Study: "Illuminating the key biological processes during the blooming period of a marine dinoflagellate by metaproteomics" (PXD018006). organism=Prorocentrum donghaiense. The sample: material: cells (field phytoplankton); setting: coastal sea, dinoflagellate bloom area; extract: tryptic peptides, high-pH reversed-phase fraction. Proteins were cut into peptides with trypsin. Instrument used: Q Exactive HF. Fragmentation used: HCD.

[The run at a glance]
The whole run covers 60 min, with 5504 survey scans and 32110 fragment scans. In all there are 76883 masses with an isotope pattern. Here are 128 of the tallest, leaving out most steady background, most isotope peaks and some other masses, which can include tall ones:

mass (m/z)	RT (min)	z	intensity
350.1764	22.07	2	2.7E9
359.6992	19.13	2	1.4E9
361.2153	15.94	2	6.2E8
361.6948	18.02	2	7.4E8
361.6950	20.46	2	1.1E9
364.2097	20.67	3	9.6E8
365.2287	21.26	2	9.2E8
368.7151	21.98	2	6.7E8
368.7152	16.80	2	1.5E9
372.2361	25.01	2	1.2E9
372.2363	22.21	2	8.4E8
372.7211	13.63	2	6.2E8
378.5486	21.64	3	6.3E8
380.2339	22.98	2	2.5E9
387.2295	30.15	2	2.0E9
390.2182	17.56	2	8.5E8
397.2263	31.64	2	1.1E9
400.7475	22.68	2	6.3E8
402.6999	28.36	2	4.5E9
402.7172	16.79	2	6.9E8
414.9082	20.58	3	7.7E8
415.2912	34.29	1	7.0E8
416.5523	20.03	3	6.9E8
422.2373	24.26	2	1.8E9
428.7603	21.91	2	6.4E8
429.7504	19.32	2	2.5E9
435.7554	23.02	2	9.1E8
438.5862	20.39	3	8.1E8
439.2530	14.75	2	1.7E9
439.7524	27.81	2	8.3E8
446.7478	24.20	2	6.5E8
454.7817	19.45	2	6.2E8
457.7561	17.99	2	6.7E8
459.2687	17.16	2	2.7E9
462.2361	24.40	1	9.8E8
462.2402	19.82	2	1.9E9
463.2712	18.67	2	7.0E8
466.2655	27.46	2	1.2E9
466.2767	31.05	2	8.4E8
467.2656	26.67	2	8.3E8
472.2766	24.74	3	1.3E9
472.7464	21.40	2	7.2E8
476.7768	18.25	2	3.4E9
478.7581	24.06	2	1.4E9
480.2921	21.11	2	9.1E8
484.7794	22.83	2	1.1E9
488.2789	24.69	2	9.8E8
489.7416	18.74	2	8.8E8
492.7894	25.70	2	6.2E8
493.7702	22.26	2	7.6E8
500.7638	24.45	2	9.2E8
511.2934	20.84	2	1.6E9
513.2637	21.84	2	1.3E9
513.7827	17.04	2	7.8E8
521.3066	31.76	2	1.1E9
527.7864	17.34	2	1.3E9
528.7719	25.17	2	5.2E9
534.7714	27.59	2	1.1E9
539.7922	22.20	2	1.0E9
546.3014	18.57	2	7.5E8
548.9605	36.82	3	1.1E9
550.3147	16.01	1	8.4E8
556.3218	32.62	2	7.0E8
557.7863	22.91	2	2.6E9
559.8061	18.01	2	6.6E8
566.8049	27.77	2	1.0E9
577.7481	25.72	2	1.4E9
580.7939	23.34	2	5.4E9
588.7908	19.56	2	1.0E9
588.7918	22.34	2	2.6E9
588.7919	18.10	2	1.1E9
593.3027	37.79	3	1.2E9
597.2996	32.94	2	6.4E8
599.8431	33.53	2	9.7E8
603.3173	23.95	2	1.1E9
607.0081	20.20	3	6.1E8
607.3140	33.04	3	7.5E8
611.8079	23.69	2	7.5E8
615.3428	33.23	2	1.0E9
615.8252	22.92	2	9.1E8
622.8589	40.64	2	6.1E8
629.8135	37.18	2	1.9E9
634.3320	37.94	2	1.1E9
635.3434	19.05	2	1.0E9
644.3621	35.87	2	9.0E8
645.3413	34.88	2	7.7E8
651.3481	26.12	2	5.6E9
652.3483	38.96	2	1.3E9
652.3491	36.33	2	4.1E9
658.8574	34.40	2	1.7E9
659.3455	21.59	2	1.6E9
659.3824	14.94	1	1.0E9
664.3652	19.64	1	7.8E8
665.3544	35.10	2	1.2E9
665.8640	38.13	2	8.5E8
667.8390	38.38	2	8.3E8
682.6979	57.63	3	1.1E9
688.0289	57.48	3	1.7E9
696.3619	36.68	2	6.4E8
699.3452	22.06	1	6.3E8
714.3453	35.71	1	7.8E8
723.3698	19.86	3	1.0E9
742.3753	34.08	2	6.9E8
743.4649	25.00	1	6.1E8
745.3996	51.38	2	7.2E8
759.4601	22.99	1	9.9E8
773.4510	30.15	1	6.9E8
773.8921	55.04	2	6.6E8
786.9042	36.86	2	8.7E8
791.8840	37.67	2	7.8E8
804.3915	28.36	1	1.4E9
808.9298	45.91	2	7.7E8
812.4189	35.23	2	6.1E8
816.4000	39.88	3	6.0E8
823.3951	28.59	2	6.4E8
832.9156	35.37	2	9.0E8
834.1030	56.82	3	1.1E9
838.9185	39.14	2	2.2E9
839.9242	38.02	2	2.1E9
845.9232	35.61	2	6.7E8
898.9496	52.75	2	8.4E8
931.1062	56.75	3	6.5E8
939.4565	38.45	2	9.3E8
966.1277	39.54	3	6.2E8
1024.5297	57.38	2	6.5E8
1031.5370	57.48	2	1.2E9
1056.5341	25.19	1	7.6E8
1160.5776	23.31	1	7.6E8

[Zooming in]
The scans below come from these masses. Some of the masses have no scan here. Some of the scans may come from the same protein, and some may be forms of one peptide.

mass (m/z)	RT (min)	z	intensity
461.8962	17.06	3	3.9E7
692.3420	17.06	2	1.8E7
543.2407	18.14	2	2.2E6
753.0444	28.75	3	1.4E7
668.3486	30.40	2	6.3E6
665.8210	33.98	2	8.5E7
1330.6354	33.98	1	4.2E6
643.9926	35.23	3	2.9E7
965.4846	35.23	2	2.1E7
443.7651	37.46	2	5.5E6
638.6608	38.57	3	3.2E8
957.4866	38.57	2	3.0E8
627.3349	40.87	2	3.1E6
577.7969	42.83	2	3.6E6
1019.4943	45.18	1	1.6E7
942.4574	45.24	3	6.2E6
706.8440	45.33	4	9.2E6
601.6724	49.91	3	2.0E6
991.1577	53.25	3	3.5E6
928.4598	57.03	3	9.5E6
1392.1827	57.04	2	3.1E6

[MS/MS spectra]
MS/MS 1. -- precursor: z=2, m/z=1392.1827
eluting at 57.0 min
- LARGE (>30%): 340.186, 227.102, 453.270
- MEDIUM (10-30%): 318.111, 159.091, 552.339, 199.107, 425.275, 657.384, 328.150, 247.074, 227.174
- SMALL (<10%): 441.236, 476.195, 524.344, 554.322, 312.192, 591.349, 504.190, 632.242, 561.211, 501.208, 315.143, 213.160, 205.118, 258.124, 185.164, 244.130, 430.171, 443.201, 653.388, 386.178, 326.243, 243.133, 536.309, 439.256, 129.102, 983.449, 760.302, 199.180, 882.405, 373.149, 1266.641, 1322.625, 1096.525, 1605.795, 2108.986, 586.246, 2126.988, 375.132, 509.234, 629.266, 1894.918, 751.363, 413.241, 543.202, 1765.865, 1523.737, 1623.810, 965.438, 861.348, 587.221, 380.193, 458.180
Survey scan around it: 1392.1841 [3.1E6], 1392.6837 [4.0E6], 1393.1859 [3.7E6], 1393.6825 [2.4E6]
Peptide: MDAWGAQTGLLLEHLEEMTPELLVS
Estimated confidence: very strong, 99%
Competing matches: none close
From: PCI domain-containing protein (PCOR1329_LOCUS26558, A0ABN9S512, Prorocentrum cordatum)
Fragment assignments: 159.091 [imm(W)], 205.118 [y2], 247.074 [b2], 315.143 [int(AWG)], 318.111 [b3], 326.243 [int(LLV)], 328.150 [int(TPE)], 340.186 [int(PEL)], 373.149 [int(DAW)], 380.193 [int(LEH)], 430.171 [int(DAWG)], 441.236 [int(TPEL)], 443.201 [int(WGAQ)], 453.270 [int(PELL)], 476.195 [a4], 504.190 [b4], 509.234 [int(EHLE)], 543.202 [b5-H2O], 552.339 [int(PELLV)], 561.211 [b5], 632.242 [b6], 657.384 [y6], 760.302 [b7], 861.348 [b8], 1523.737 [b14], 1765.865 [b16], 1894.918 [b17], 2108.986 [b19-H2O], 2126.988 [b19]

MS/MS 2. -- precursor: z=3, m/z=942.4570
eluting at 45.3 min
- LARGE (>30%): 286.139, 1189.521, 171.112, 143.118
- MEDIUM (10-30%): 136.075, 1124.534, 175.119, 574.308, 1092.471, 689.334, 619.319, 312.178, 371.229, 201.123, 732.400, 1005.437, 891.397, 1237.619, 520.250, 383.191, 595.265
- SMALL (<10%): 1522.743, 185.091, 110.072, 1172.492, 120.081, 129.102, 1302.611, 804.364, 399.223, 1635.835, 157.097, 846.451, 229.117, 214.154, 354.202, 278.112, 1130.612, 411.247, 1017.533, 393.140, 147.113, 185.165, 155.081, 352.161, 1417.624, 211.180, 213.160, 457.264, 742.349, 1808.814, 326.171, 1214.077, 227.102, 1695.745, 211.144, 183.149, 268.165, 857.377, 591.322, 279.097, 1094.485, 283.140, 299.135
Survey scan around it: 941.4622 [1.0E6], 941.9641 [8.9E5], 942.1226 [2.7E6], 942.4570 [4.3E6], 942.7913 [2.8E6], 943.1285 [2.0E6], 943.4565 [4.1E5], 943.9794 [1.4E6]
Peptide: GLDLPGIDHVINYDLPSNSDDYVHR picked at isotope +1
Estimated confidence: very strong, 98%
Competing matches: none close
From: Helicase C-terminal domain-containing protein (PCOR1329_LOCUS13527, A0ABN9QNM0, Prorocentrum cordatum)
Fragment assignments: 110.072 [imm(H)], 136.075 [imm(Y)], 143.118 [a2], 155.081 [int(PG)], 157.097 [int(PS-CO)], 171.112 [b2], 175.119 [y1], 183.149 [int(LP-CO)], 185.091 [int(PS)], 185.165 [int(VI-CO)], 201.123 [int(LD-CO)], 211.144 [int(LP)], 213.160 [int(VI)], 229.117 [int(LD)], 268.165 [int(LPG)], 278.112 [int(NY)], 279.097 [int(YD)], 286.139 [b3], 299.135 [int(PSN)], 312.178 [y2], 326.171 [int(DLP)], 352.161 [int(DHV)], 371.229 [a4], 383.191 [int(DLPG)], 393.140 [int(NYD)], 399.223 [b4], 411.247 [y3], 520.250 [int(PGIDH)], 574.308 [y4], 595.265 [y10 2+], 619.319 [int(PGIDHV)], 689.334 [y5], 804.364 [y6], 891.397 [y7], 1005.437 [y8], 1017.533 [b10], 1092.471 [y9], 1130.612 [b11], 1172.492 [y10-NH3], 1189.521 [y10], 1302.611 [y11], 1417.624 [y12], 1522.743 [b14], 1635.835 [b15]

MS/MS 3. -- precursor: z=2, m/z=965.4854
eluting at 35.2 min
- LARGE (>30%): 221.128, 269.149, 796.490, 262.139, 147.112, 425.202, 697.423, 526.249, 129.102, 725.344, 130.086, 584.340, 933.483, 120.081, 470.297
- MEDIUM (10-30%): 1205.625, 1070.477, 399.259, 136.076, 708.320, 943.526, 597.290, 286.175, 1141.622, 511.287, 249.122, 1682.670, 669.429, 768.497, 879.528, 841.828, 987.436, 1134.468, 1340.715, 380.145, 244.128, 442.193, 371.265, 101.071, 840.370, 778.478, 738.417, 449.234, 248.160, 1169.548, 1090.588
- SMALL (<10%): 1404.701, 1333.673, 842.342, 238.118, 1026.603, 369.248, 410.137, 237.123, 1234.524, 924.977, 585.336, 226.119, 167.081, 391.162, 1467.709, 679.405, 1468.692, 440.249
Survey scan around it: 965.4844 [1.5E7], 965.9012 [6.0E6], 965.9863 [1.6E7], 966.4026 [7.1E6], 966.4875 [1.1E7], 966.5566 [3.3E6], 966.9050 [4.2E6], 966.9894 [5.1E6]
Peptide: E(+14.02)K(+14.02)LANLVM(+15.99)FDQATYDK
Estimated confidence: strong, 90%
Competing matches: none close
From: 40S ribosomal protein S25 (PMIC02512_LOCUS2703, A0A7S2X4N9, Prorocentrum micans)
Fragment assignments: 101.071 [imm(Q)], 120.081 [imm(F)], 129.102 [y1-H2O], 130.086 [y1-NH3], 136.076 [imm(Y)], 147.112 [y1], 244.128 [y2-H2O], 262.139 [y2], 269.149 [b2-NH3], 286.175 [b2], 371.265 [a3], 380.145 [int(TYD)], 391.162 [int(FDQ)], 399.259 [b3], 410.137 [int(M(+15.99)FD)], 425.202 [y3], 470.297 [b4], 526.249 [y4], 584.340 [b5], 597.290 [y5], 669.429 [a6], 679.405 [b6-H2O], 697.423 [b6], 708.320 [y6-NH3], 725.344 [y6], 768.497 [a7], 778.478 [b7-H2O], 796.490 [b7], 840.370 [y7], 879.528 [b8-CH4SO], 933.483 [precursor-CH4SO 2+], 943.526 [b8], 987.436 [y8], 1026.603 [b9-CH4SO], 1070.477 [y9-CH4SO], 1090.588 [b9], 1134.468 [y9], 1141.622 [b10-CH4SO], 1169.548 [y10-CH4SO], 1205.625 [b10], 1333.673 [b11], 1340.715 [b12-CH4SO], 1467.709 [y13-CH4SO]

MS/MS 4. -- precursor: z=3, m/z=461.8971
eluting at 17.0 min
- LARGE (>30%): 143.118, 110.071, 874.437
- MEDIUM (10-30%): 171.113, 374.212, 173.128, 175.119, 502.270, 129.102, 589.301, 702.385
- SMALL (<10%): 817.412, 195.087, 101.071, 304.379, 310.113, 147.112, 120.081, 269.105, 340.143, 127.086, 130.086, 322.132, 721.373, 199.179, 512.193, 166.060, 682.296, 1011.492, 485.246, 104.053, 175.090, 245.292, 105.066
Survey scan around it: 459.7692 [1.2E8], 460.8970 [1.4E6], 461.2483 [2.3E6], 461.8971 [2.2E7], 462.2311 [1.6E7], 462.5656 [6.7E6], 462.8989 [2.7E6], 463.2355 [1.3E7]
Peptide: AVAMHGN(+0.98)LSQAQR
Estimated confidence: very strong, 99%
Competing matches: none close
From: Helicase C-terminal domain-containing protein (PCOR1329_LOCUS13527, A0ABN9QNM0, Prorocentrum cordatum)
Fragment assignments: 101.071 [imm(Q)], 104.053 [imm(M)], 110.071 [imm(H)], 143.118 [a2], 171.113 [b2], 175.119 [y1], 195.087 [int(HG)], 269.105 [int(MH)], 310.113 [int(HGN(+0.98))], 340.143 [int(AMH)], 374.212 [y3], 485.246 [y4-NH3], 502.270 [y4], 589.301 [y5], 682.296 [b7], 702.385 [y6], 817.412 [y7], 874.437 [y8], 1011.492 [y9]

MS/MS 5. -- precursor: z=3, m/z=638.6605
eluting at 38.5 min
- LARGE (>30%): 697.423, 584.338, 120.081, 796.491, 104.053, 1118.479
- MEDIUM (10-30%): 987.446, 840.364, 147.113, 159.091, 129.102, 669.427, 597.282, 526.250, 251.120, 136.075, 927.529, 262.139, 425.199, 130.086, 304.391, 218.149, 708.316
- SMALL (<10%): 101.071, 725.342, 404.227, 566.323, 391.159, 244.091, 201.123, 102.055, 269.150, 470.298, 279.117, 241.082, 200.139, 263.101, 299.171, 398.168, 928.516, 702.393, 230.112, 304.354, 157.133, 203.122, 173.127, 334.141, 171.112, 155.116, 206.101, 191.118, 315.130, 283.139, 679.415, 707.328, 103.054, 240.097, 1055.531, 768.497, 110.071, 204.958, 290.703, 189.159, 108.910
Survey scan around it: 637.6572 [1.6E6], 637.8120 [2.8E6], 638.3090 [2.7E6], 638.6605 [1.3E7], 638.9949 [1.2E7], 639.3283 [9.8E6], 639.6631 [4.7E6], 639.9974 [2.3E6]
Compared with scan 3, this peptide measures about 16.00 Da lighter. Shared peaks include that scan's y1, y2, y3, y4, y5, y6, y7 and y8. Moved by the same mass: scan 3's b8 to 927.529, y9 to 1118.479.
Peptide: E(+14.02)K(+14.02)LANLVMFDQATYDK
Estimated confidence: strong, 90%
Competing matches: none close
From: 40S ribosomal protein S25 (PMIC02512_LOCUS2703, A0A7S2X4N9, Prorocentrum micans)
Fragment assignments: 101.071 [imm(Q)], 104.053 [imm(M)], 120.081 [imm(F)], 129.102 [y1-H2O], 130.086 [y1-NH3], 136.075 [imm(Y)], 147.113 [y1], 244.091 [int(DQ)], 251.120 [int(MF-CO)], 262.139 [y2], 263.101 [int(FD)], 269.150 [b2-NH3], 279.117 [int(MF)], 299.171 [int(LAN)], 315.130 [int(DQA)], 391.159 [int(FDQ)], 425.199 [y3], 470.298 [b4], 526.250 [y4], 566.323 [b5-H2O], 584.338 [b5], 597.282 [y5], 669.427 [a6], 679.415 [b6-H2O], 697.423 [b6], 707.328 [y6-H2O], 708.316 [y6-NH3], 725.342 [y6], 768.497 [a7], 796.491 [b7], 840.364 [y7], 927.529 [b8], 987.446 [y8], 1118.479 [y9]

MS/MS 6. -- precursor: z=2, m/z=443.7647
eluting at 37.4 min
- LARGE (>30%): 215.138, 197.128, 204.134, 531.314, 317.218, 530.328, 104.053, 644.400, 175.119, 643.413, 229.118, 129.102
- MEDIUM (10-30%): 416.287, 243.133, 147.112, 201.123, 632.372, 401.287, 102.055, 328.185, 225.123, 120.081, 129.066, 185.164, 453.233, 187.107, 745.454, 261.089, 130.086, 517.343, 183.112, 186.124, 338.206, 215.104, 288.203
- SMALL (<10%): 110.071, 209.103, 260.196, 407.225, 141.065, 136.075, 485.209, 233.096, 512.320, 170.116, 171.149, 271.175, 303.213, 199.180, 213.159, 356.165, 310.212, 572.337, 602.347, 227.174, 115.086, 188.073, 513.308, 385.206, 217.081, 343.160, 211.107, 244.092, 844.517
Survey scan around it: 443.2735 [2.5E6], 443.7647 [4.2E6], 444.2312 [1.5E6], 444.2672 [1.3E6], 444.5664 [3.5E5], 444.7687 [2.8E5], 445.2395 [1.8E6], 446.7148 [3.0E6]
Peptide: ELLDVLGK
Estimated confidence: very strong, 99%
Competing matches: none close
From: PCI domain-containing protein (PCOR1329_LOCUS26558, A0ABN9S512, Prorocentrum cordatum)
Fragment assignments: 102.055 [a1], 129.102 [y1-H2O], 130.086 [y1-NH3], 147.112 [y1], 185.164 [int(VL-CO)], 186.124 [y2-H2O], 187.107 [y2-NH3], 199.180 [int(LL-CO)], 201.123 [int(LD-CO)], 204.134 [y2], 213.159 [int(VL)], 215.104 [int(DV)], 215.138 [a2], 225.123 [b2-H2O], 227.174 [int(LL)], 229.118 [int(LD)], 243.133 [b2], 317.218 [y3], 328.185 [int(LDV)], 338.206 [b3-H2O], 385.206 [int(DVLG)], 416.287 [y4], 453.233 [b4-H2O], 513.308 [y5-H2O], 531.314 [y5], 644.400 [y6]

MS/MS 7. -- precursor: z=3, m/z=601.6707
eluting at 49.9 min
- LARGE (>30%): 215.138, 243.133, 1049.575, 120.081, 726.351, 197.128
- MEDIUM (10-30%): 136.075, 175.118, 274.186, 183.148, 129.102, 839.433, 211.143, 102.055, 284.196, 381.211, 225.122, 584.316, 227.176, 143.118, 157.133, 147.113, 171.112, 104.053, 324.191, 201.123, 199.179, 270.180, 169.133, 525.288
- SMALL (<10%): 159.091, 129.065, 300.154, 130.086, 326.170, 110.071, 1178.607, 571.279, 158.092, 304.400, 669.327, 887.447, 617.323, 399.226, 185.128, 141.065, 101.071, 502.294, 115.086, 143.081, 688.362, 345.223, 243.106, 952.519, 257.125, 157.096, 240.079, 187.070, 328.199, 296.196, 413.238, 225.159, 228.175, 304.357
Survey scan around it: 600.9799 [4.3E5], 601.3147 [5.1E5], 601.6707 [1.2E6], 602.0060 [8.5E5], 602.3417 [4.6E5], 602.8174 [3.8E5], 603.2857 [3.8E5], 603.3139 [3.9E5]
Peptide: ELVGLLEPILGHED(+14.02)VR
Estimated confidence: weak, 50%
Competing matches: ELVGLLEPILGHE(+14.02)DVR [weak, 40%]
The fragments leave the site open.
From: WWE domain-containing protein (PCOR1329_LOCUS60135, A0ABN9VQ38, Prorocentrum cordatum)
Fragment assignments (top candidate): 102.055 [a1], 110.071 [imm(H)], 129.102 [int(VG-CO)], 143.118 [int(GL-CO)], 157.096 [int(VG)], 158.092 [y1-NH3], 171.112 [int(GL)], 175.118 [y1], 183.148 [int(PI-CO)], 199.179 [int(LL-CO)], 211.143 [int(PI)], 215.138 [a2], 225.122 [b2-H2O], 227.176 [int(LL)], 243.133 [b2], 270.180 [int(LVG)], 274.186 [y2], 284.196 [int(GLL)], 324.191 [b3-H2O], 381.211 [b4-H2O], 399.226 [b4], 413.238 [int(GLLE)], 525.288 [y9 2+], 669.327 [y5], 726.351 [y6], 839.433 [y7], 952.519 [y8], 1049.575 [y9], 1178.607 [y10]

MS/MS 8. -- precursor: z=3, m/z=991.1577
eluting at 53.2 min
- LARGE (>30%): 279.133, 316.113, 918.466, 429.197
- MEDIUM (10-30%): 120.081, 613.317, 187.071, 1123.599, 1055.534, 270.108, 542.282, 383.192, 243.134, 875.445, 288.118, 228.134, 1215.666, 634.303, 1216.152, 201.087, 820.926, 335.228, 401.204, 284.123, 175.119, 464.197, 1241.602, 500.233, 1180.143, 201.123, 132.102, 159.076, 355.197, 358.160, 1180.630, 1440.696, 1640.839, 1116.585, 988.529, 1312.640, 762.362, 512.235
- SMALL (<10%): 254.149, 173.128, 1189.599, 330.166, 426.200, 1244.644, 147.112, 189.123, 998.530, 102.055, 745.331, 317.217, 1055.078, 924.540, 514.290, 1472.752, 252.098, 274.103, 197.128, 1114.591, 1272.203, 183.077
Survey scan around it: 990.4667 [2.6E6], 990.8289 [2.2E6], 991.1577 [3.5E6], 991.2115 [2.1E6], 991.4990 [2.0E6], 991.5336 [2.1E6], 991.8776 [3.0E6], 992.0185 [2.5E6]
Peptide: EASLEAESASPVLFVQAWHPEFAAVER picked at isotope +1
Estimated confidence: strong, 90%
Competing matches: none close
From: Uncharacterized protein (PCOR1329_LOCUS35551, A0ABN9T4Y4, Prorocentrum cordatum)
Fragment assignments: 102.055 [a1], 120.081 [imm(F)], 175.119 [y1], 183.077 [b2-H2O], 201.087 [b2], 270.108 [b3-H2O], 288.118 [b3], 330.166 [int(SLE)], 355.197 [int(ASPV)], 383.192 [b4-H2O], 401.204 [b4], 512.235 [b5-H2O], 918.466 [y8], 998.530 [y17 2+], 1055.534 [y9], 1241.602 [y10], 1312.640 [y11], 1440.696 [y12]

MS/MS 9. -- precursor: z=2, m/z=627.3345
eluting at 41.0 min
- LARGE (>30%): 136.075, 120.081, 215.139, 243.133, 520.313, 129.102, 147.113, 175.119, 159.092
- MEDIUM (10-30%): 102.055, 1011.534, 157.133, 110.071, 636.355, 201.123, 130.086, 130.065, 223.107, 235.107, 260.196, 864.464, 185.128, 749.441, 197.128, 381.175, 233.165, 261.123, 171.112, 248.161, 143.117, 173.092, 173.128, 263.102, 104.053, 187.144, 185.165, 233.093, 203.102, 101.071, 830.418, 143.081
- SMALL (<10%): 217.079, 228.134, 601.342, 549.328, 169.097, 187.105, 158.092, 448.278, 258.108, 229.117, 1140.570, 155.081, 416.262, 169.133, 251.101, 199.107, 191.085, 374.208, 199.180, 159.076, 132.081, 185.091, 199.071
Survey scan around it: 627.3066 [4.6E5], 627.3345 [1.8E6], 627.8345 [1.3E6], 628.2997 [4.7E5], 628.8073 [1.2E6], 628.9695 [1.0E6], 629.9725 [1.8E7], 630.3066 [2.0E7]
Peptide: LEFDLSTSLTK
Estimated confidence: very strong, 99%
Competing matches: none close
From: Uncharacterized protein (PCOR1329_LOCUS35551, A0ABN9T4Y4, Prorocentrum cordatum)
Fragment assignments: 102.055 [imm(E)], 120.081 [imm(F)], 129.102 [y1-H2O], 130.086 [y1-NH3], 147.113 [y1], 215.139 [a2], 243.133 [b2], 248.161 [y2], 448.278 [y4], 549.328 [y5], 636.355 [y6], 749.441 [y7], 864.464 [y8], 1011.534 [y9], 1140.570 [y10]

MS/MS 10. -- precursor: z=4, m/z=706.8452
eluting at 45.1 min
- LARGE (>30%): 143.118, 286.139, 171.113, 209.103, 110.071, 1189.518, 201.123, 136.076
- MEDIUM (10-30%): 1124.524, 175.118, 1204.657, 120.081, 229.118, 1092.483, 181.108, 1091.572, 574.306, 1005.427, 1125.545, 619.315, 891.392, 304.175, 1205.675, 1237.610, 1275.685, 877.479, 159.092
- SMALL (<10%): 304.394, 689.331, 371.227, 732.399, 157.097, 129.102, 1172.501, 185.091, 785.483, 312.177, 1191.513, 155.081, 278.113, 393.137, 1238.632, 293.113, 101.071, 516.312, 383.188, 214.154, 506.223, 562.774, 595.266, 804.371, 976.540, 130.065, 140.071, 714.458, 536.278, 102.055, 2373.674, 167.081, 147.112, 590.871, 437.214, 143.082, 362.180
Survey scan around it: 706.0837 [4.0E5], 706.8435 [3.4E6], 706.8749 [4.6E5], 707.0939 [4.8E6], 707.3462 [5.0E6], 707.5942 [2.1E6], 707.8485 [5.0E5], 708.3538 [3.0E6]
Peptide: GLDLPGIDHVINYDLPSNSDDYVHR
Estimated confidence: strong, 90%
Competing matches: none close
From: Helicase C-terminal domain-containing protein (PCOR1329_LOCUS13527, A0ABN9QNM0, Prorocentrum cordatum)
Fragment assignments: 110.071 [imm(H)], 136.076 [imm(Y)], 143.118 [a2], 155.081 [int(PG)], 157.097 [int(PS-CO)], 167.081 [int(PS-H2O)], 171.113 [b2], 175.118 [y1], 185.091 [int(PS)], 201.123 [int(LD-CO)], 229.118 [int(LD)], 278.113 [int(NY)], 286.139 [b3], 312.177 [y2], 383.188 [int(DLPG)], 393.137 [int(NYD)], 506.223 [int(INYD)], 574.306 [y4], 595.266 [y10 2+], 619.315 [int(PGIDHV)], 689.331 [y5], 804.371 [y6], 891.392 [y7], 1005.427 [y8], 1092.483 [y9], 1172.501 [y10-NH3], 1189.518 [y10]

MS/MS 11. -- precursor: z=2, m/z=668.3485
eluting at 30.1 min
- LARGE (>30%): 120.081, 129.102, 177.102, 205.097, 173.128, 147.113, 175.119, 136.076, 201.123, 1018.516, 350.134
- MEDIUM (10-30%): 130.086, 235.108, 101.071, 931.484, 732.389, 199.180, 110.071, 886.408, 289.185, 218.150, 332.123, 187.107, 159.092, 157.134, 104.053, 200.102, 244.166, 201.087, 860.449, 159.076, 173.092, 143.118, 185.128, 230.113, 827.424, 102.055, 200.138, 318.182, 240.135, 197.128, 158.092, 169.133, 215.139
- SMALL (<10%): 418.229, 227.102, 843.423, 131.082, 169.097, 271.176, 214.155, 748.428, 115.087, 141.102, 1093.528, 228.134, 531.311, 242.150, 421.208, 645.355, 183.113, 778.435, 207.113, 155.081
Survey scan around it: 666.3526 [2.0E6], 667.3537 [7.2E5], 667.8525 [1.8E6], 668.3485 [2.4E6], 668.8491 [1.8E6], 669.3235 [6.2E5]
Peptide: GFLSAQSNLEAAK
Estimated confidence: very strong, 99%
Competing matches: none close
From: BAR domain-containing protein (PCOR1329_LOCUS29821, A0ABN9SIH8, Prorocentrum cordatum)
Fragment assignments: 101.071 [imm(Q)], 102.055 [imm(E)], 120.081 [imm(F)], 129.102 [y1-H2O], 130.086 [y1-NH3], 147.113 [y1], 177.102 [a2], 200.138 [y2-H2O], 201.123 [y2-NH3], 205.097 [b2], 218.150 [y2], 271.176 [y3-H2O], 289.185 [y3], 318.182 [b3], 418.229 [y4], 531.311 [y5], 645.355 [y6], 732.389 [y7], 843.423 [y8-NH3], 860.449 [y8], 931.484 [y9], 1018.516 [y10]

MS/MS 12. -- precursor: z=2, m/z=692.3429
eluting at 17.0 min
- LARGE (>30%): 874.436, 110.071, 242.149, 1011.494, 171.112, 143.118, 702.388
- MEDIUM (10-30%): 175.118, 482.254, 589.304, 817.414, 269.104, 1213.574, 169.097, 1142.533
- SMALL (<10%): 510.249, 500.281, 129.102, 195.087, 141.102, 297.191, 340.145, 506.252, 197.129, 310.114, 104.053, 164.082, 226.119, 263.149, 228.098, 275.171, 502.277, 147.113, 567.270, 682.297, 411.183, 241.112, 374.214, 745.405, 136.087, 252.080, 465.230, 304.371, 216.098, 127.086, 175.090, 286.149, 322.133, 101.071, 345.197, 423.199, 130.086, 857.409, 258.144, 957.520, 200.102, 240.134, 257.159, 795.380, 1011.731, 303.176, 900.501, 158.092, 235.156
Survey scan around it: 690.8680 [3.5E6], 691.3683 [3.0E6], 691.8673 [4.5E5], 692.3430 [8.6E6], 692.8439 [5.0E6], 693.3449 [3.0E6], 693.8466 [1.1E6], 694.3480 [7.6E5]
Same neutral mass as scan 4, at another charge and at about the same time. Recurring here: that scan's y1, y3, y4, y5, y6, y7, y8 and y9.
Peptide: AVAMHGN(+0.98)LSQAQR
Estimated confidence: very strong, 99%
Competing matches: none close
From: Helicase C-terminal domain-containing protein (PCOR1329_LOCUS13527, A0ABN9QNM0, Prorocentrum cordatum)
Fragment assignments: 101.071 [imm(Q)], 104.053 [imm(M)], 110.071 [imm(H)], 143.118 [a2], 158.092 [y1-NH3], 171.112 [b2], 175.118 [y1], 195.087 [int(HG)], 200.102 [int(QA)], 216.098 [int(SQ)], 241.112 [int(MH-CO)], 242.149 [b3], 269.104 [int(MH)], 286.149 [y2-NH3], 303.176 [y2], 310.114 [int(HGN(+0.98))], 340.145 [int(AMH)], 374.214 [y3], 423.199 [int(HGN(+0.98)L)], 482.254 [a5], 502.277 [y4], 506.252 [y9 2+], 510.249 [b5], 567.270 [b6], 589.304 [y5], 682.297 [b7], 702.388 [y6], 795.380 [b8], 817.414 [y7], 857.409 [y8-NH3], 874.436 [y8], 1011.494 [y9], 1142.533 [y10], 1213.574 [y11]

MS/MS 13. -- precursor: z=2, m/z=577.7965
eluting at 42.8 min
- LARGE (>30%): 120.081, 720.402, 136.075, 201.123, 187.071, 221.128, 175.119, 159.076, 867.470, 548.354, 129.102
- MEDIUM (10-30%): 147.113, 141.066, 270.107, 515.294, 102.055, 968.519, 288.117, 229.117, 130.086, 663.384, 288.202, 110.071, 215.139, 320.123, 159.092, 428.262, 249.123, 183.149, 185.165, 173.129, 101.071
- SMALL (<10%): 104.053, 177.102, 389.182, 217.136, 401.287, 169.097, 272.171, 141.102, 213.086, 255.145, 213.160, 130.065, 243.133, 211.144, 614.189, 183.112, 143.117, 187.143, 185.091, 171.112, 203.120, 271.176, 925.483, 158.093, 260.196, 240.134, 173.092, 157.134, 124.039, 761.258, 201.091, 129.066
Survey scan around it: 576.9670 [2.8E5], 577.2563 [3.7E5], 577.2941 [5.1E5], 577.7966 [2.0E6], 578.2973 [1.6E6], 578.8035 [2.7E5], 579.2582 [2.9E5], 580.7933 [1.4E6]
Peptide: GETFGDFIIR
Estimated confidence: very strong, 99%
Competing matches: none close
From: Flavodoxin-like domain-containing protein (PCOR1329_LOCUS27007, A0ABN9S7V0, Prorocentrum cordatum)
Fragment assignments: 102.055 [imm(E)], 120.081 [imm(F)], 158.093 [y1-NH3], 159.076 [a2], 175.119 [y1], 187.071 [b2], 221.128 [int(TF-CO)], 249.123 [int(TF)], 270.107 [b3-H2O], 271.176 [y2-NH3], 288.117 [b3], 288.202 [y2], 320.123 [int(FGD)], 401.287 [y3], 548.354 [y4], 663.384 [y5], 720.402 [y6], 867.470 [y7], 968.519 [y8]

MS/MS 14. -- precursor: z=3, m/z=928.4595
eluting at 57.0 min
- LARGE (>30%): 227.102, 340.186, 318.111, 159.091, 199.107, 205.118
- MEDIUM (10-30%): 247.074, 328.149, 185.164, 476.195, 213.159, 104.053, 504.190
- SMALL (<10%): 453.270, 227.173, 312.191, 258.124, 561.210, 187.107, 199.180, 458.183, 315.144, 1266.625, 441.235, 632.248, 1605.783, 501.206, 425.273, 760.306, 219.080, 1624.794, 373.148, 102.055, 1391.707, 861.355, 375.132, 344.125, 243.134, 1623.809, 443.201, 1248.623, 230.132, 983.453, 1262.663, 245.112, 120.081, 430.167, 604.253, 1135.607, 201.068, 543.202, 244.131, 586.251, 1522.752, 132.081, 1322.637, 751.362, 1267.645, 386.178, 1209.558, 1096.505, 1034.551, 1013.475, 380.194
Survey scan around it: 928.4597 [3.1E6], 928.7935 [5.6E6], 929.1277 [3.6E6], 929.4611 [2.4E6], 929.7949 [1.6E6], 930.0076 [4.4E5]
Same neutral mass as scan 1, at another charge and at about the same time. Recurring here: scan 1's b2, b3, b4, b5, b6, b7, b8 and y2.
Peptide: MDAWGAQTGLLLEHLEEMTPELLVS
Estimated confidence: strong, 90%
Competing matches: none close
From: PCI domain-containing protein (PCOR1329_LOCUS26558, A0ABN9S512, Prorocentrum cordatum)
Fragment assignments: 102.055 [imm(E)], 104.053 [imm(M)], 159.091 [imm(W)], 187.107 [y2-H2O], 205.118 [y2], 219.080 [a2], 247.074 [b2], 315.144 [int(AWG)], 318.111 [b3], 328.149 [int(TPE)], 340.186 [int(PEL)], 373.148 [int(DAW)], 380.194 [int(LEH)], 386.178 [int(AWGA)], 441.235 [int(TPEL)], 443.201 [int(WGAQ)], 453.270 [int(PELL)], 476.195 [a4], 504.190 [b4], 543.202 [b5-H2O], 561.210 [b5], 604.253 [a6], 632.248 [b6], 760.306 [b7], 861.355 [b8], 1013.475 [b18 2+]

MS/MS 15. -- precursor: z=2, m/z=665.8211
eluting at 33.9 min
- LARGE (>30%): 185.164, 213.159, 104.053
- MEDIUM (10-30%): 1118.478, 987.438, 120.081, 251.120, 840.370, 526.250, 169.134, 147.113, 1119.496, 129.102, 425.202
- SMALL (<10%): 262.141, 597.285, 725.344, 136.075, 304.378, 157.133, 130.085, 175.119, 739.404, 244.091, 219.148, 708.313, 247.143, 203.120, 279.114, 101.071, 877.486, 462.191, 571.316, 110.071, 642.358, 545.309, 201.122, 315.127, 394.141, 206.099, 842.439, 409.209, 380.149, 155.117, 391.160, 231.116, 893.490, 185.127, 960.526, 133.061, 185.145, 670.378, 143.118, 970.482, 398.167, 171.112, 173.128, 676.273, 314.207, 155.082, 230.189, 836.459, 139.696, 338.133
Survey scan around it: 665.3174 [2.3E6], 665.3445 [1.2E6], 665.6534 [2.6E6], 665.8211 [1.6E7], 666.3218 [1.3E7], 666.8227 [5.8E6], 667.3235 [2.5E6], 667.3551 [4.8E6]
Against scan 5, the neutral mass is about 583.33 Da lighter. Shared peaks include that scan's y2, y3, y4, y5, y6, y7, y8 and y9. Moved by the same mass: that scan's b7 to 213.159 (b2 here).
Peptide: LVMFDQATYDK
Estimated confidence: very strong, 99%
Competing matches: none close
From: 40S ribosomal protein S25 (PMIC02512_LOCUS2703, A0A7S2X4N9, Prorocentrum micans)
Fragment assignments: 101.071 [imm(Q)], 104.053 [imm(M)], 120.081 [imm(F)], 129.102 [y1-H2O], 130.085 [y1-NH3], 136.075 [imm(Y)], 147.113 [y1], 185.164 [a2], 203.120 [int(VM-CO)], 213.159 [b2], 231.116 [int(VM)], 244.091 [int(DQ)], 251.120 [int(MF-CO)], 262.141 [y2], 279.114 [int(MF)], 315.127 [int(DQA)], 391.160 [int(FDQ)], 394.141 [int(MFD)], 425.202 [y3], 526.250 [y4], 597.285 [y5], 708.313 [y6-NH3], 725.344 [y6], 840.370 [y7], 987.438 [y8], 1118.478 [y9]

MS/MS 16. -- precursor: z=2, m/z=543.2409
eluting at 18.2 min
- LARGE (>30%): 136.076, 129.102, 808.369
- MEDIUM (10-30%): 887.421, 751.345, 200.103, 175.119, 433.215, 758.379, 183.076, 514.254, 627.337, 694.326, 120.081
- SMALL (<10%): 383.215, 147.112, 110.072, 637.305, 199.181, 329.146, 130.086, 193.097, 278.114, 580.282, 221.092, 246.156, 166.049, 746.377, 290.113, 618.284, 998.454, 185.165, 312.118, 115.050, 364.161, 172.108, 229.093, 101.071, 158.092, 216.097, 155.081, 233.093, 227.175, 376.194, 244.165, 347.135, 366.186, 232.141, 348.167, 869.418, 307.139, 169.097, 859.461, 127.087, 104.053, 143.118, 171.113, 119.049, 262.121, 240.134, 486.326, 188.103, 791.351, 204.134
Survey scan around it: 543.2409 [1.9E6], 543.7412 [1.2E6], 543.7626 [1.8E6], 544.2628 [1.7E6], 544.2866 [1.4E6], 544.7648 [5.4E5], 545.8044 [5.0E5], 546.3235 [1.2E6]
Peptide: GGYGGGGGGYGAR
Estimated confidence: very strong, 99%
Competing matches: none close
From: Helicase C-terminal domain-containing protein (PCOR1329_LOCUS13527, A0ABN9QNM0, Prorocentrum cordatum)
Fragment assignments: 115.050 [b2], 136.076 [imm(Y)], 158.092 [y1-NH3], 175.119 [y1], 193.097 [int(GY-CO)], 221.092 [int(GY)], 229.093 [int(GGGG)], 246.156 [y2], 278.114 [b3], 580.282 [y6], 637.305 [y7], 694.326 [y8], 751.345 [y9], 808.369 [y10]

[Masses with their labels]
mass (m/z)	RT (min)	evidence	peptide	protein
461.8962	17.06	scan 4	AVAMHGN(+0.98)LSQAQR	Helicase C-terminal domain-containing protein (A0ABN9QNM0)
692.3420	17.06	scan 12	AVAMHGN(+0.98)LSQAQR	Helicase C-terminal domain-containing protein (A0ABN9QNM0)
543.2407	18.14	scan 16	GGYGGGGGGYGAR	Helicase C-terminal domain-containing protein (A0ABN9QNM0)
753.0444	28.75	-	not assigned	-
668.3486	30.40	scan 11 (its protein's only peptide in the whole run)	GFLSAQSNLEAAK	BAR domain-containing protein (A0ABN9SIH8) (rests on one peptide)
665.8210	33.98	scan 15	LVMFDQATYDK	40S ribosomal protein S25 (A0A7S2X4N9)
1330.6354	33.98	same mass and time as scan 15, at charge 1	LVMFDQATYDK	40S ribosomal protein S25 (A0A7S2X4N9)
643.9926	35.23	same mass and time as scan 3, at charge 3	E(+14.02)K(+14.02)LANLVM(+15.99)FDQATYDK	40S ribosomal protein S25 (A0A7S2X4N9)
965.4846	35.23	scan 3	E(+14.02)K(+14.02)LANLVM(+15.99)FDQATYDK	40S ribosomal protein S25 (A0A7S2X4N9)
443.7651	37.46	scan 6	ELLDVLGK	PCI domain-containing protein (A0ABN9S512)
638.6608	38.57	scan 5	E(+14.02)K(+14.02)LANLVMFDQATYDK	40S ribosomal protein S25 (A0A7S2X4N9)
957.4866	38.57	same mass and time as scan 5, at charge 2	E(+14.02)K(+14.02)LANLVMFDQATYDK	40S ribosomal protein S25 (A0A7S2X4N9)
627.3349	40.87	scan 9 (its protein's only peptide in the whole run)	LEFDLSTSLTK	Uncharacterized protein (A0ABN9T4Y4) (rests on one peptide)
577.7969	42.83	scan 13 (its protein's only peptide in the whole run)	GETFGDFIIR	Flavodoxin-like domain-containing protein (A0ABN9S7V0) (rests on one peptide)
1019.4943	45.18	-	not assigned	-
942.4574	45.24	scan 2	GLDLPGIDHVINYDLPSNSDDYVHR picked at isotope +1	Helicase C-terminal domain-containing protein (A0ABN9QNM0)
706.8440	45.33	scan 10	GLDLPGIDHVINYDLPSNSDDYVHR	Helicase C-terminal domain-containing protein (A0ABN9QNM0)
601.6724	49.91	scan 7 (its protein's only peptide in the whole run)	ELVGLLEPILGHED(+14.02)VR (site uncertain)	WWE domain-containing protein (A0ABN9VQ38) (rests on one peptide)
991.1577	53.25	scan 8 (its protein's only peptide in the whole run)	EASLEAESASPVLFVQAWHPEFAAVER picked at isotope +1	Uncharacterized protein (A0ABN9T4Y4) (rests on one peptide)
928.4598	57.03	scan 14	MDAWGAQTGLLLEHLEEMTPELLVS	PCI domain-containing protein (A0ABN9S512)
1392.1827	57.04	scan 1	MDAWGAQTGLLLEHLEEMTPELLVS	PCI domain-containing protein (A0ABN9S512)

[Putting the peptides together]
- Scans 1, 6 and 14: 2 peptides of PCI domain-containing protein (PCOR1329_LOCUS26558, A0ABN9S512, Prorocentrum cordatum). These scans cover residues 51-58 and 277-301 of its 301 residues.
- Scans 2, 4, 10, 12 and 16: 3 peptides of Helicase C-terminal domain-containing protein (PCOR1329_LOCUS13527, A0ABN9QNM0, Prorocentrum cordatum). These scans cover residues 127-139, 163-187 and 252-264 of its 350 residues.
- Scans 3, 5 and 15: 2 peptides of 40S ribosomal protein S25 (PMIC02512_LOCUS2703, A0A7S2X4N9, Prorocentrum micans). These scans cover residues 53-68 of its 129 residues.
- Scans 8 and 9: 2 peptides of Uncharacterized protein (PCOR1329_LOCUS35551, A0ABN9T4Y4, Prorocentrum cordatum). These scans cover residues 457-483 and 635-645 of its 739 residues.